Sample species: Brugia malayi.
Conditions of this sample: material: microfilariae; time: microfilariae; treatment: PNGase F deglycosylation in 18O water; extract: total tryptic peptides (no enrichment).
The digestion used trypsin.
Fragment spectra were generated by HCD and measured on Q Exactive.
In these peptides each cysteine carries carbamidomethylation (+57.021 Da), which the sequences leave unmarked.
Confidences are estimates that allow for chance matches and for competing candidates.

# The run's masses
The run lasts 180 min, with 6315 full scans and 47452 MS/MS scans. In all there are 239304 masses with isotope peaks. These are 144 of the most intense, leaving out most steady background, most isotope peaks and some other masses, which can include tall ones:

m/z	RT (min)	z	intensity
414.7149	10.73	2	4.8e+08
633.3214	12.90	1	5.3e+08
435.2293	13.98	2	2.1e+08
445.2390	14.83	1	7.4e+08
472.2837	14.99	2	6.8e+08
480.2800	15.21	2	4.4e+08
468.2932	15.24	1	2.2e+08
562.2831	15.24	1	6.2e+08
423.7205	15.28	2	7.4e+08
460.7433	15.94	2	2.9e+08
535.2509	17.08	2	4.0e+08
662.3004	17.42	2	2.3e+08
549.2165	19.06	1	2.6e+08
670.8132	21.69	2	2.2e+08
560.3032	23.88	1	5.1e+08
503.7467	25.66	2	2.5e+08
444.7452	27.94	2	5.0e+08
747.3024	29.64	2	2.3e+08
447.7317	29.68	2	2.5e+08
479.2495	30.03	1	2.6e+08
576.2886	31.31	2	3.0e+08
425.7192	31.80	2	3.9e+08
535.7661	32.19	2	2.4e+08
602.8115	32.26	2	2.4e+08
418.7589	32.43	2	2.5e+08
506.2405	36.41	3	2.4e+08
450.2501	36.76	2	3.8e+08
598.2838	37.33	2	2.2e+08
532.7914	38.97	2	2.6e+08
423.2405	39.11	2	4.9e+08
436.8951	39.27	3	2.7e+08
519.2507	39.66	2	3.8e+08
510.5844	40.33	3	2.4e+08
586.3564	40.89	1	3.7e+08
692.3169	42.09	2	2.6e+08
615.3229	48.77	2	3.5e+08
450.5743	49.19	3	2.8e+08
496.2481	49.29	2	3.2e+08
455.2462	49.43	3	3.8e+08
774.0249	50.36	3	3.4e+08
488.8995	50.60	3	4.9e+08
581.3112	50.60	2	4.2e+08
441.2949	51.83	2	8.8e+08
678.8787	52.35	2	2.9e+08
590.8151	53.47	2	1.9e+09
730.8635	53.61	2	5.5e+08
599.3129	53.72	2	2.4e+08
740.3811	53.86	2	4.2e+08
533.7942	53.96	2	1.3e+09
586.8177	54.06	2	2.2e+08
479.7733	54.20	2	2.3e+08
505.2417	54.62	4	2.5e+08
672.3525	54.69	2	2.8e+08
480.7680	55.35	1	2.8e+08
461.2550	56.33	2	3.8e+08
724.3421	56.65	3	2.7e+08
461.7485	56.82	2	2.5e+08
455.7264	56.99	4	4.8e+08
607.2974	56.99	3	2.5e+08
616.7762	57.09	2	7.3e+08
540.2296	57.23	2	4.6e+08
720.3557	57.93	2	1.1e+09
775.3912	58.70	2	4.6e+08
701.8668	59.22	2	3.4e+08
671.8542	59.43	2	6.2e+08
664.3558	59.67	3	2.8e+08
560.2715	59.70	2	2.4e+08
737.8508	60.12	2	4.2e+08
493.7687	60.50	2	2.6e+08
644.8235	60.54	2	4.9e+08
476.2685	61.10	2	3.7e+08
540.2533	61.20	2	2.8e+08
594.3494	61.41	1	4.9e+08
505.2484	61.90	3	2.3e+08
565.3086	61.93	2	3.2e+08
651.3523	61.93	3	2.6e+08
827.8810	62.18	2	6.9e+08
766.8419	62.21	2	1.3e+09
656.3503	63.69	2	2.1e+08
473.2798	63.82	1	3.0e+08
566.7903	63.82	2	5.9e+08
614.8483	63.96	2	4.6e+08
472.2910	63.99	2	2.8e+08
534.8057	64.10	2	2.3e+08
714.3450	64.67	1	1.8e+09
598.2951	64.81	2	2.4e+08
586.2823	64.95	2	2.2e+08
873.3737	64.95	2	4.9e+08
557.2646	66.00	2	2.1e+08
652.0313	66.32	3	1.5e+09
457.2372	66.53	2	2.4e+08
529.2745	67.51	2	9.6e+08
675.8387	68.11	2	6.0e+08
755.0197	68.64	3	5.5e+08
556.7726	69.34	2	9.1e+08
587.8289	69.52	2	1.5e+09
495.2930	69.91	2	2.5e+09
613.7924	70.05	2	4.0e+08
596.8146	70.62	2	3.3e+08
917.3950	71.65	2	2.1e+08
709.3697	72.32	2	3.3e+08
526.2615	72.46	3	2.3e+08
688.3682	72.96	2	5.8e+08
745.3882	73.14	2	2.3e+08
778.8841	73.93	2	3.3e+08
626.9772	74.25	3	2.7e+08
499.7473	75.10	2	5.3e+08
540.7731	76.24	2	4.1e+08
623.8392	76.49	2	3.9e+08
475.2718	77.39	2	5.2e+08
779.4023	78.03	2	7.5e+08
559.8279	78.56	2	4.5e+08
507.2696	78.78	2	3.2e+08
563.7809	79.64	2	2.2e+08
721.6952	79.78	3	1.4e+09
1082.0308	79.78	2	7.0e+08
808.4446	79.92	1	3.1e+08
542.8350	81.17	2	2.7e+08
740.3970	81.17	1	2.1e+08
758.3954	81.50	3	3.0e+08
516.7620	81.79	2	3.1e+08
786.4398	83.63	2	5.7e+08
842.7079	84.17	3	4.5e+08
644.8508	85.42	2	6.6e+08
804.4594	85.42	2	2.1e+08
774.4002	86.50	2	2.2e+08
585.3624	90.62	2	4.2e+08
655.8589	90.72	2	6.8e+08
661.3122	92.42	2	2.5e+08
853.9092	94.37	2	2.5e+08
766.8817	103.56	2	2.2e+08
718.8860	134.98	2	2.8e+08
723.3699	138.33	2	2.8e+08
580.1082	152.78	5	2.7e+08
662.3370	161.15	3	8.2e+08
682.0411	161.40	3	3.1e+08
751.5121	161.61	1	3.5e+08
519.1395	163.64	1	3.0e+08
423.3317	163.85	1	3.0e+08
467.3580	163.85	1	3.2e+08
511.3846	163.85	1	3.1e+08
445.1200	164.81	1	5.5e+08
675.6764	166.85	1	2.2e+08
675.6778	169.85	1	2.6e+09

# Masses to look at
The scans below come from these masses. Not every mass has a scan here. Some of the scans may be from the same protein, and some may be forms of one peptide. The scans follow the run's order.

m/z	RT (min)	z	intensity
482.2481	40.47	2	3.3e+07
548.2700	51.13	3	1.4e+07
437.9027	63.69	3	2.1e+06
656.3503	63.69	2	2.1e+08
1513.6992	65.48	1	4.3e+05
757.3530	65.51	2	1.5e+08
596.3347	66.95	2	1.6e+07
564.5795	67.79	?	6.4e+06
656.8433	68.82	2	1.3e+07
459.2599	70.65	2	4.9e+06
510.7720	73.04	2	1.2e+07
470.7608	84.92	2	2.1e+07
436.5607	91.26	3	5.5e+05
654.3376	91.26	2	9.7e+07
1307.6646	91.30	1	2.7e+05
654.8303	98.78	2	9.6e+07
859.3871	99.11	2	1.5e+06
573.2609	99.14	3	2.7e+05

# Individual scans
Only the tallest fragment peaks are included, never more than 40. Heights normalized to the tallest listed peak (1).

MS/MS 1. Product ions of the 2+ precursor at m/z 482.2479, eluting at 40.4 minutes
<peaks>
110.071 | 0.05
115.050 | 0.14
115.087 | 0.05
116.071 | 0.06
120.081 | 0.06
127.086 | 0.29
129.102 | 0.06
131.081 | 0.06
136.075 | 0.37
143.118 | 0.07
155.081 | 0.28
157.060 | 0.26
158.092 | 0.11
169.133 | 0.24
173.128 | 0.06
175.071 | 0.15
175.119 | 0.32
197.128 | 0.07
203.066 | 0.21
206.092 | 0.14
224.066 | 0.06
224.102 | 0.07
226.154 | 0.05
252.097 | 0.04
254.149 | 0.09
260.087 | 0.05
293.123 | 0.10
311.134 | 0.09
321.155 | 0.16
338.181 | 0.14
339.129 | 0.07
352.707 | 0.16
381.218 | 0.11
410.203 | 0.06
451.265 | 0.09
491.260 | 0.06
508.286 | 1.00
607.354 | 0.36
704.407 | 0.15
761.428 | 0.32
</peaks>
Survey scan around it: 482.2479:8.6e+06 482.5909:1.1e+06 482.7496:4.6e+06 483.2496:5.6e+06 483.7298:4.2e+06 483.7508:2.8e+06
Shortlist:
1) SDGPVGLYR [firm]
From: ADP/ATP translocase (Bm5459, A0A0I9N461)
Fragment annotation: [(508.286, "y4"), (136.075, "imm Y"), (607.354, "y5"), (761.428, "y7"), (175.119, "y1"), (127.086, "internal GP-CO"), (155.081, "internal GP"), (169.133, "internal PV-CO"), (203.066, "b2"), (321.155, "y2-NH3"), (352.707, "y6²⁺"), (175.071, "a2"), (704.407, "y6"), (338.181, "y2"), (158.092, "y1-NH3"), (381.218, "y7²⁺"), (451.265, "y3"), (254.149, "internal GPV"), (339.129, "b4-H2O"), (197.128, "internal PV"), (491.260, "y4-NH3"), (260.087, "b3")]

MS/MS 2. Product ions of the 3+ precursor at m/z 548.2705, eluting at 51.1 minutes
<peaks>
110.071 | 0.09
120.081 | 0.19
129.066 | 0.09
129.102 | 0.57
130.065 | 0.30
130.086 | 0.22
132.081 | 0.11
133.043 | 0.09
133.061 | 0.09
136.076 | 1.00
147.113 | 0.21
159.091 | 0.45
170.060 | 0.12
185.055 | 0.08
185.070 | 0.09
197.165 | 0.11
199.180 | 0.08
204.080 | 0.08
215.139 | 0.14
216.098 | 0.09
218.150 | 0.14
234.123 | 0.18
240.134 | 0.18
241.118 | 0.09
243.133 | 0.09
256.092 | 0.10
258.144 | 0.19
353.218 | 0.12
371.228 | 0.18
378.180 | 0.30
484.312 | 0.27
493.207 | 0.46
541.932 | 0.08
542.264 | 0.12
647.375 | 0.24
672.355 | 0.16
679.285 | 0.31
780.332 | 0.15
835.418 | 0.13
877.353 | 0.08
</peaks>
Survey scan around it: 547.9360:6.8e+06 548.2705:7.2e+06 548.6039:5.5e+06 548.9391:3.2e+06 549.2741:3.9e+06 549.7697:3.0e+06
Shortlist:
1) KEILYTNTWDCAK picked at isotope +1 [firm]
From: ADP/ATP translocase (Bm5459, A0A0I9N461)
Fragment annotation: [(136.076, "imm Y"), (129.102, "y1-H2O"), (493.207, "y4"), (159.091, "imm W"), (679.285, "y5"), (378.180, "y3"), (484.312, "b4"), (647.375, "b5"), (130.086, "y1-NH3"), (147.113, "y1"), (258.144, "b2"), (240.134, "b2-H2O"), (371.228, "b3"), (780.332, "y6"), (218.150, "y2"), (215.139, "internal EI-CO"), (542.264, "precursor-NH3³⁺"), (353.218, "b3-H2O"), (243.133, "internal EI"), (216.098, "internal TN"), (133.043, "imm C(cam)"), (241.118, "b2-NH3"), (877.353, "y7-NH3"), (541.932, "precursor-H2O³⁺")]

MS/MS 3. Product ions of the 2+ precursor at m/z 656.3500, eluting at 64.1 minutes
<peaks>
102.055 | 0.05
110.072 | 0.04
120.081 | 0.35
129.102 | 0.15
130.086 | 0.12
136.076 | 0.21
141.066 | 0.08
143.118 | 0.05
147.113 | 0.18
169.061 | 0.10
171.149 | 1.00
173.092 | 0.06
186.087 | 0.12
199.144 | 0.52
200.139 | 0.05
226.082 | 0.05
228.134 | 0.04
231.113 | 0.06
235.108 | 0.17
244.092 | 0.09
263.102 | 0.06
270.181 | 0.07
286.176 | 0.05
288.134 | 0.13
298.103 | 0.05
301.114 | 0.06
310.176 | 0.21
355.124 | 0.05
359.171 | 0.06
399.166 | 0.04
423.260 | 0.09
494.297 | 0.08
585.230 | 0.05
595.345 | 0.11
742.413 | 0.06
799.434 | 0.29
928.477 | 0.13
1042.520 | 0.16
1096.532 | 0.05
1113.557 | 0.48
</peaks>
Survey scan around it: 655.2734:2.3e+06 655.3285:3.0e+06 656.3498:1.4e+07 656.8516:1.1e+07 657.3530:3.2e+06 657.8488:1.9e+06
Shortlist:
1) VVANEGFTALYK [firm]
From: ADP/ATP translocase (Bm5459, A0A0I9N461)
Fragment annotation: [(171.149, "a2"), (199.144, "b2"), (1113.557, "y10"), (120.081, "imm F"), (799.434, "y7"), (310.176, "y2"), (136.076, "imm Y"), (147.113, "y1"), (1042.520, "y9"), (129.102, "y1-H2O"), (928.477, "y8"), (186.087, "internal AN"), (130.086, "y1-NH3"), (595.345, "y5"), (244.092, "internal NE"), (423.260, "y3"), (494.297, "y4"), (270.181, "b3"), (173.092, "internal TA"), (742.413, "y6"), (301.114, "internal NEG"), (226.082, "internal NE-H2O"), (102.055, "imm E"), (1096.532, "y10-NH3"), (286.176, "internal TAL")]

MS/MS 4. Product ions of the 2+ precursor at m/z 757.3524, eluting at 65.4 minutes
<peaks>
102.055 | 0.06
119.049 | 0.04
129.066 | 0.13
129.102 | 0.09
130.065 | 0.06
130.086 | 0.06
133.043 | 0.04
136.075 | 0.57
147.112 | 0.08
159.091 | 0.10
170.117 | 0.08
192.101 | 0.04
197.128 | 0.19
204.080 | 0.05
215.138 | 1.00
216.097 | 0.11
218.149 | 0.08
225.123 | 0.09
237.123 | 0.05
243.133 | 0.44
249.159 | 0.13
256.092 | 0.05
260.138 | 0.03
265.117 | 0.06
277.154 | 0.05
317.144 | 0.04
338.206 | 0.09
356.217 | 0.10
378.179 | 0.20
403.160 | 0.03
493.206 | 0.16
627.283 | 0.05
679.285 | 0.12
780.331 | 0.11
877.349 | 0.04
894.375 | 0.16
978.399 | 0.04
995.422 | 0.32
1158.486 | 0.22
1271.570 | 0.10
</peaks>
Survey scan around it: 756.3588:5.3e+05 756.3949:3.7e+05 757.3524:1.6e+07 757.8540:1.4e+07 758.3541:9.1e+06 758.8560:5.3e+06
Shortlist:
1) EILYTNTWDCAK [firm]
From: ADP/ATP translocase (Bm5459, A0A0I9N461)
Fragment annotation: [(215.138, "a2"), (136.075, "imm Y"), (243.133, "b2"), (995.422, "y8"), (1158.486, "y9"), (378.179, "y3"), (894.375, "y7"), (493.206, "y4"), (249.159, "internal LY-CO"), (679.285, "y5"), (216.097, "internal TN"), (780.331, "y6"), (159.091, "imm W"), (1271.570, "y10"), (356.217, "b3"), (225.123, "b2-H2O"), (338.206, "b3-H2O"), (129.102, "y1-H2O"), (147.112, "y1"), (218.149, "y2"), (265.117, "internal YT"), (130.086, "y1-NH3"), (102.055, "a1"), (277.154, "internal LY"), (627.283, "y10-H2O²⁺"), (237.123, "internal YT-CO"), (317.144, "internal TNT"), (133.043, "imm C(cam)"), (978.399, "y8-NH3"), (877.349, "y7-NH3"), (403.160, "internal TWD")]

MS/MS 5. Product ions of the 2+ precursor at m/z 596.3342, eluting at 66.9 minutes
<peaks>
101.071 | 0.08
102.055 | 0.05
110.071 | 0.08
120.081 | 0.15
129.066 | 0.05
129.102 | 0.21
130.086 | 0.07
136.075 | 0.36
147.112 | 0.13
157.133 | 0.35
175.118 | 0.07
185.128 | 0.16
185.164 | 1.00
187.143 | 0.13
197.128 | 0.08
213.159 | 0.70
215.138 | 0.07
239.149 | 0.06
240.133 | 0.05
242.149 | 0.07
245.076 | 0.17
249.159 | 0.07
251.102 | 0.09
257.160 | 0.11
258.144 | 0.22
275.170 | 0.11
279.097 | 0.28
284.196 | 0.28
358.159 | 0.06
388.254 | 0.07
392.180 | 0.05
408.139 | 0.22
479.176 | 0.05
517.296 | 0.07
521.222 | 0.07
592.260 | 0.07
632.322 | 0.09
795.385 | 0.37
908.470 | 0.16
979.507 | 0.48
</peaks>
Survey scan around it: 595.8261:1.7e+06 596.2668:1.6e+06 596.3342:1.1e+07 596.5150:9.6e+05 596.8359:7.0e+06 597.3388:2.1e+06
Shortlist:
1) VLAIYDEIQK [firm]
From: ADP/ATP translocase (Bm5459, A0A0I9N461)
Fragment annotation: [(185.164, "a2"), (213.159, "b2"), (979.507, "y8"), (795.385, "y6"), (136.075, "imm Y"), (157.133, "internal LA-CO"), (279.097, "internal YD"), (284.196, "b3"), (258.144, "y2-NH3"), (408.139, "internal YDE"), (129.102, "y1-H2O"), (245.076, "internal DE"), (908.470, "y7"), (185.128, "internal LA"), (147.112, "y1"), (257.160, "y2-H2O"), (275.170, "y2"), (632.322, "y5"), (251.102, "internal YD-CO"), (101.071, "imm Q"), (130.086, "y1-NH3"), (517.296, "y4"), (388.254, "y3"), (521.222, "internal IYDE"), (242.149, "internal IQ"), (358.159, "internal DEI"), (392.180, "internal IYD"), (102.055, "imm E")]

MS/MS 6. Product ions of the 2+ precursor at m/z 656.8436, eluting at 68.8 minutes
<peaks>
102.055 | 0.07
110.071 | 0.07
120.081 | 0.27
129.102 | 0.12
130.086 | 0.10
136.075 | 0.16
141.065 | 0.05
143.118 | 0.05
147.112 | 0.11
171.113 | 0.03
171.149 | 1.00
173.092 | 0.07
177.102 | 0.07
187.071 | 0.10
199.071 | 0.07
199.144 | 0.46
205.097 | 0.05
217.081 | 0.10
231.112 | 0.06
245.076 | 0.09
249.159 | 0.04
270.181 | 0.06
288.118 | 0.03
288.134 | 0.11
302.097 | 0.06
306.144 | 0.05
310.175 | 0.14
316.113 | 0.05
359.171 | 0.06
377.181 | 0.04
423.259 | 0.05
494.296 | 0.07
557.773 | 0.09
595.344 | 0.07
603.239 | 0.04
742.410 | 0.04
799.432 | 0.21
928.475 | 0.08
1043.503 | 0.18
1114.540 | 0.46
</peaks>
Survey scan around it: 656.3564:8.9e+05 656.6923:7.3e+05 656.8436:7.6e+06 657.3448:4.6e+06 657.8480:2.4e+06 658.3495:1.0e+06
Against scan 3, this peptide measures about 0.99 Da heavier. Recurring here: that scan's y1, y2, y3, y4, y5, y6, y7 and y8. Moved by the same mass: that scan's y9 to 1043.503, y10 to 1114.540.
Shortlist:
1) VVAN[+0.9840]EGFTALYK [firm]
From: ADP/ATP translocase (Bm5459, A0A0I9N461)
Fragment annotation: [(171.149, "a2"), (199.144, "b2"), (1114.540, "y10"), (120.081, "imm F"), (799.432, "y7"), (1043.503, "y9"), (136.075, "imm Y"), (310.175, "y2"), (129.102, "y1-H2O"), (147.112, "y1"), (288.134, "internal GFT-H2O"), (217.081, "internal N[+0.9840]E-CO"), (130.086, "y1-NH3"), (187.071, "internal AN[+0.9840]"), (557.773, "y10²⁺"), (245.076, "internal N[+0.9840]E"), (928.475, "y8"), (595.344, "y5"), (102.055, "imm E"), (494.296, "y4"), (173.092, "internal TA"), (177.102, "internal GF-CO"), (302.097, "internal N[+0.9840]EG"), (270.181, "b3"), (306.144, "internal GFT"), (316.113, "internal AN[+0.9840]E"), (423.259, "y3"), (143.118, "internal VA-CO"), (205.097, "internal GF"), (377.181, "internal GFTA"), (742.410, "y6"), (171.113, "internal VA")]

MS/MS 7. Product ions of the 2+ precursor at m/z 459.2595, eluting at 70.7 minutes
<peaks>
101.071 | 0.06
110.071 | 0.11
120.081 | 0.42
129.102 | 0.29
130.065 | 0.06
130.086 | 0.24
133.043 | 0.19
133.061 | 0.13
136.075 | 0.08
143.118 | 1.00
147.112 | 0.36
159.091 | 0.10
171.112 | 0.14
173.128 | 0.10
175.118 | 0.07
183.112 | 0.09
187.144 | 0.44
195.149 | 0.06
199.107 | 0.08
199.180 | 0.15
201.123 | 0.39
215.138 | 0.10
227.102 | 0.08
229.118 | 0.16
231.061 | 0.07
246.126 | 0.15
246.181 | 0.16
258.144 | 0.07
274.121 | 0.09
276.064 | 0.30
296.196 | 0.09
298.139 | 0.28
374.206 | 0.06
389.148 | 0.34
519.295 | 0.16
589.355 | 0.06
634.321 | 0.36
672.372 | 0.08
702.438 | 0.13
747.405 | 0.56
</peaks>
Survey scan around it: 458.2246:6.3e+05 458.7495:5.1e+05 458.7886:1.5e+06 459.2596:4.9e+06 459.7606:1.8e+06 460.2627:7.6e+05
Shortlist:
1) GLIDCLVK [firm]
From: ADP/ATP translocase (Bm5459, A0A0I9N461)
Fragment annotation: [(143.118, "a2"), (747.405, "y6"), (634.321, "y5"), (147.112, "y1"), (389.148, "internal IDC"), (129.102, "y1-H2O"), (130.086, "y1-NH3"), (133.043, "imm C(cam)"), (519.295, "y4"), (246.181, "y2"), (171.112, "b2"), (374.206, "y6²⁺")]

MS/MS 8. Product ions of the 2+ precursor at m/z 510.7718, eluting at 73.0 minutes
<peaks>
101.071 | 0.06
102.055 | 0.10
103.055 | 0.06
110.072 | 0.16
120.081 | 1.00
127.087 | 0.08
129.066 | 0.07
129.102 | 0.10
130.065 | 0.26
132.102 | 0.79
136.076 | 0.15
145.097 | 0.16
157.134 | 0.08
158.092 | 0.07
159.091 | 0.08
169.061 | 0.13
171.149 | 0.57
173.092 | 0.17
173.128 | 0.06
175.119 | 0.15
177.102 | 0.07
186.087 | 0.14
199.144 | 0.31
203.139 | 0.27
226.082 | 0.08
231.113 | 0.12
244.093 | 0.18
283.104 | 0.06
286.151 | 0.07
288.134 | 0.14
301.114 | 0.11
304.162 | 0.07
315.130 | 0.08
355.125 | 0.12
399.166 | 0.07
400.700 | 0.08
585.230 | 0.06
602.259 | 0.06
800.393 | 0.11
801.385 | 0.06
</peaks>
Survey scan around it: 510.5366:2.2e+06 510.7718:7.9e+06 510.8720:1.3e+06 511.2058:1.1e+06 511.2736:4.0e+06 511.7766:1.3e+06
Compared with scan 3, this peptide measures about 291.16 Da lighter. The peaks in common include scan 3's b2. Shifted by that mass: that scan's y3 to 132.102 (y1 here), y4 to 203.139 (y2 here).
Shortlist:
1) VVANEGFTAL [tentative]
From: ADP/ATP translocase (Bm5459, A0A0I9N461), if the peptide is right
Fragment annotation: [(120.081, "imm F"), (132.102, "y1"), (171.149, "a2"), (199.144, "b2"), (203.139, "y2"), (244.093, "internal NE"), (173.092, "internal TA"), (145.097, "internal TA-CO"), (186.087, "internal AN"), (800.393, "b8-H2O"), (301.114, "internal NEG"), (102.055, "imm E"), (315.130, "internal ANE"), (226.082, "internal NE-H2O"), (158.092, "internal AN-CO"), (801.385, "b8-NH3"), (283.104, "internal NEG-H2O")]

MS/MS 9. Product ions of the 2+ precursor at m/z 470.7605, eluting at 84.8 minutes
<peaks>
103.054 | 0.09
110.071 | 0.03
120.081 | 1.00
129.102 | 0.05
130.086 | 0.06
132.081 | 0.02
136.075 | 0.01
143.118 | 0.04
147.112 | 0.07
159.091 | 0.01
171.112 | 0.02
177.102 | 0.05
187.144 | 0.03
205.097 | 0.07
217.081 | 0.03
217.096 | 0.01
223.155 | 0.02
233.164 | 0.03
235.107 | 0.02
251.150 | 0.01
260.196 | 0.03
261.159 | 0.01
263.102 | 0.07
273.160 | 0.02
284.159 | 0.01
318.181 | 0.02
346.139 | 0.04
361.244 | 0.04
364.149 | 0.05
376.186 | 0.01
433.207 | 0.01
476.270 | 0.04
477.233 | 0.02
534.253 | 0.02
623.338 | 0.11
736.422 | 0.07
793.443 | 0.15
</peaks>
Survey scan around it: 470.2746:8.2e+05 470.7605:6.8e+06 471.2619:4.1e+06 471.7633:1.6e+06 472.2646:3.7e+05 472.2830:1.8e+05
Shortlist:
1) FGLFDTIK [firm]
From: ADP/ATP translocase (Bm5459, A0A0I9N461)
Fragment annotation: [(120.081, "imm F"), (793.443, "y7"), (623.338, "y5"), (736.422, "y6"), (205.097, "b2"), (147.112, "y1"), (263.102, "internal FD"), (130.086, "y1-NH3"), (177.102, "a2"), (364.149, "internal FDT"), (129.102, "y1-H2O"), (143.118, "internal GL-CO"), (346.139, "internal FDT-H2O"), (361.244, "y3"), (476.270, "y4"), (260.196, "y2"), (233.164, "internal LF-CO"), (217.081, "internal DT"), (318.181, "b3"), (171.112, "internal GL"), (235.107, "internal FD-CO"), (477.233, "internal LFDT"), (376.186, "internal LFD"), (261.159, "internal LF"), (433.207, "internal GLFD")]

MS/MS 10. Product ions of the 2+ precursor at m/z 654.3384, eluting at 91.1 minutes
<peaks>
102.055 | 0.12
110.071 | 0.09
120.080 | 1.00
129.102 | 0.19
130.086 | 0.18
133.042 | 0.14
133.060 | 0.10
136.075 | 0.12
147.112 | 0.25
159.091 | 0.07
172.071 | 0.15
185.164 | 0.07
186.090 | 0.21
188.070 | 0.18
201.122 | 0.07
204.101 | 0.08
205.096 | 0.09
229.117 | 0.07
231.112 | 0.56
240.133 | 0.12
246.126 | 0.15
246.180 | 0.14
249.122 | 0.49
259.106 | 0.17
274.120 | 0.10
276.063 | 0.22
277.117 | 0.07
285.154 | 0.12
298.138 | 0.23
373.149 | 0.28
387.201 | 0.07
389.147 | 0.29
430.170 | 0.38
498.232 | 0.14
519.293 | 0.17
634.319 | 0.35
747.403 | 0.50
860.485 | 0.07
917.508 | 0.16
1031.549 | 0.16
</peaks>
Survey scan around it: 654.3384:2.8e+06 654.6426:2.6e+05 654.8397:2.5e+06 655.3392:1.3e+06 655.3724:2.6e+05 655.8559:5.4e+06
Compared with scan 7, this peptide measures about 390.16 Da heavier. Recurring here: that scan's y1, y2, y4, y5 and y6.
Shortlist:
1) EFNGLIDCLVK [firm]
From: ADP/ATP translocase (Bm5459, A0A0I9N461)
Fragment annotation: [(120.080, "imm F"), (747.403, "y6"), (249.122, "a2"), (430.170, "b4-H2O"), (634.319, "y5"), (389.147, "internal IDC"), (373.149, "b3-H2O"), (147.112, "y1"), (276.063, "internal DC"), (129.102, "y1-H2O"), (130.086, "y1-NH3"), (259.106, "b2-H2O"), (519.293, "y4"), (1031.549, "y9"), (917.508, "y8"), (172.071, "internal NG"), (246.126, "internal CL-CO"), (246.180, "y2"), (133.042, "imm C(cam)"), (285.154, "internal NGL"), (102.055, "a1"), (274.120, "internal CL"), (201.122, "internal ID-CO"), (860.485, "y7"), (277.117, "b2"), (229.117, "internal ID")]

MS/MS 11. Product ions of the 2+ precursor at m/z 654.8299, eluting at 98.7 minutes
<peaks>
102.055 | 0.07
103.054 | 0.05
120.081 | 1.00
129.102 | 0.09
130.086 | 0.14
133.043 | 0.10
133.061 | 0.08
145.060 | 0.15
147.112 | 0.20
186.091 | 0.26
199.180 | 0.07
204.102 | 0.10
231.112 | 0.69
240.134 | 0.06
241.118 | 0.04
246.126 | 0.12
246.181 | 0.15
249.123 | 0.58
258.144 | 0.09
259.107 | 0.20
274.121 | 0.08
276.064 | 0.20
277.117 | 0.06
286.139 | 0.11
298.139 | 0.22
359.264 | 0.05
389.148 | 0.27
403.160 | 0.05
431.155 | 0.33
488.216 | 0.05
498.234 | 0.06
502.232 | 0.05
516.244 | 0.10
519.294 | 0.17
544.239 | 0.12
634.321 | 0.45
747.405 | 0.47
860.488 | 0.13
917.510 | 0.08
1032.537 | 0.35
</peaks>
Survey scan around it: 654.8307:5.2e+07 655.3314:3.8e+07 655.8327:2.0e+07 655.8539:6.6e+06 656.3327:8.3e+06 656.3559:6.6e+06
Compared with scan 10, this peptide measures about 0.98 Da heavier. The peaks in common include that scan's b2, y1, y2, y4, y5, y6, y7 and y8. Shifted by that mass: that scan's y9 to 1032.537.
Shortlist:
1) EFN[+0.9840]GLIDCLVK [firm]
From: ADP/ATP translocase (Bm5459, A0A0I9N461)
Fragment annotation: [(120.081, "imm F"), (249.123, "a2"), (747.405, "y6"), (634.321, "y5"), (1032.537, "y9"), (431.155, "b4-H2O"), (389.148, "internal IDC"), (276.064, "internal DC"), (147.112, "y1"), (259.107, "b2-H2O"), (519.294, "y4"), (246.181, "y2"), (130.086, "y1-NH3"), (860.488, "y7"), (544.239, "b5-H2O"), (246.126, "internal CL-CO"), (286.139, "internal N[+0.9840]GL"), (133.043, "imm C(cam)"), (129.102, "y1-H2O"), (274.121, "internal CL"), (917.510, "y8"), (102.055, "a1"), (277.117, "b2"), (502.232, "internal LIDC"), (488.216, "internal DCLV"), (359.264, "y3")]

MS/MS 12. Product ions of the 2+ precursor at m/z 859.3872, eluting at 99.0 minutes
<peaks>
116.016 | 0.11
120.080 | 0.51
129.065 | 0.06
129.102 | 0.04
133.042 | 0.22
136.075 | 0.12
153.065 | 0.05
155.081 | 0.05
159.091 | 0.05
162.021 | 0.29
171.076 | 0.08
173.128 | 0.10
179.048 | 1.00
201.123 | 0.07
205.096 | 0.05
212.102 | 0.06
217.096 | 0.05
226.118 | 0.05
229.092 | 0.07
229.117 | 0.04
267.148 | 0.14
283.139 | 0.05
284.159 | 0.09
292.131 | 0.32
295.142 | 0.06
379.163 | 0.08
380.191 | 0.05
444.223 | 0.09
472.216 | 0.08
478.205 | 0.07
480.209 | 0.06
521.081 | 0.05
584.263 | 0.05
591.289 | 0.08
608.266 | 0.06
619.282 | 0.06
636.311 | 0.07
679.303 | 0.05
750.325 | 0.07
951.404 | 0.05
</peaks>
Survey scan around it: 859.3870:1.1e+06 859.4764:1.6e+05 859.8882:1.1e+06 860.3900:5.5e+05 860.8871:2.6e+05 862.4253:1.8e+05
Shortlist:
1) FFGGNLMSGGAAGATSLC [firm]
From: ADP/ATP translocase (Bm5459, A0A0I9N461)
Fragment annotation: [(179.048, "y1"), (120.080, "imm F"), (292.131, "y2"), (133.042, "imm C(cam)"), (267.148, "a2"), (173.128, "internal SL-CO"), (379.163, "y3"), (750.325, "b7-NH3"), (636.311, "b6"), (201.123, "internal SL"), (229.092, "internal GGN"), (129.065, "internal GA"), (480.209, "y4"), (295.142, "b2"), (608.266, "y6"), (619.282, "b6-NH3"), (205.096, "internal FG"), (679.303, "y7")]

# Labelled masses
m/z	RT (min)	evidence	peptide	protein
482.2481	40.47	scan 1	SDGPVGLYR	ADP/ATP translocase (A0A0I9N461)
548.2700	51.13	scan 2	KEILYTNTWDCAK picked at isotope +1	ADP/ATP translocase (A0A0I9N461)
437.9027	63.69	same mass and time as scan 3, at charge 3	VVANEGFTALYK	ADP/ATP translocase (A0A0I9N461)
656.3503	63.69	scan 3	VVANEGFTALYK	ADP/ATP translocase (A0A0I9N461)
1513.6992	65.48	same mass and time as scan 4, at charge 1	EILYTNTWDCAK	ADP/ATP translocase (A0A0I9N461)
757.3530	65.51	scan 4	EILYTNTWDCAK	ADP/ATP translocase (A0A0I9N461)
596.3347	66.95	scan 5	VLAIYDEIQK	ADP/ATP translocase (A0A0I9N461)
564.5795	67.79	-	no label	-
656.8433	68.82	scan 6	VVAN[+0.9840]EGFTALYK	ADP/ATP translocase (A0A0I9N461)
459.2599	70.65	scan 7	GLIDCLVK	ADP/ATP translocase (A0A0I9N461)
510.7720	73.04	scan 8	VVANEGFTAL (uncertain)	ADP/ATP translocase (A0A0I9N461), if the peptide is right
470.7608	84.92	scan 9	FGLFDTIK	ADP/ATP translocase (A0A0I9N461)
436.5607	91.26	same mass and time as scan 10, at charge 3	EFNGLIDCLVK	ADP/ATP translocase (A0A0I9N461)
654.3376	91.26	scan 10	EFNGLIDCLVK	ADP/ATP translocase (A0A0I9N461)
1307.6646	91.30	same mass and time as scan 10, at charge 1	EFNGLIDCLVK	ADP/ATP translocase (A0A0I9N461)
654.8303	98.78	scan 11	EFN[+0.9840]GLIDCLVK	ADP/ATP translocase (A0A0I9N461)
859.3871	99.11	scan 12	FFGGNLMSGGAAGATSLC	ADP/ATP translocase (A0A0I9N461)
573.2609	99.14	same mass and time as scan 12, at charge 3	FFGGNLMSGGAAGATSLC	ADP/ATP translocase (A0A0I9N461)

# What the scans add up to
- Scans 1, 2, 3, 4, 5, 6, 7, 9, 10, 11 and 12: 9 peptides of ADP/ATP translocase (Bm5459, A0A0I9N461). These scans cover residues 131-148, 171-181, 185-193, 210-217, 264-276, 278-289 and 304-313 of its 315 residues. Scan 8 may belong here too.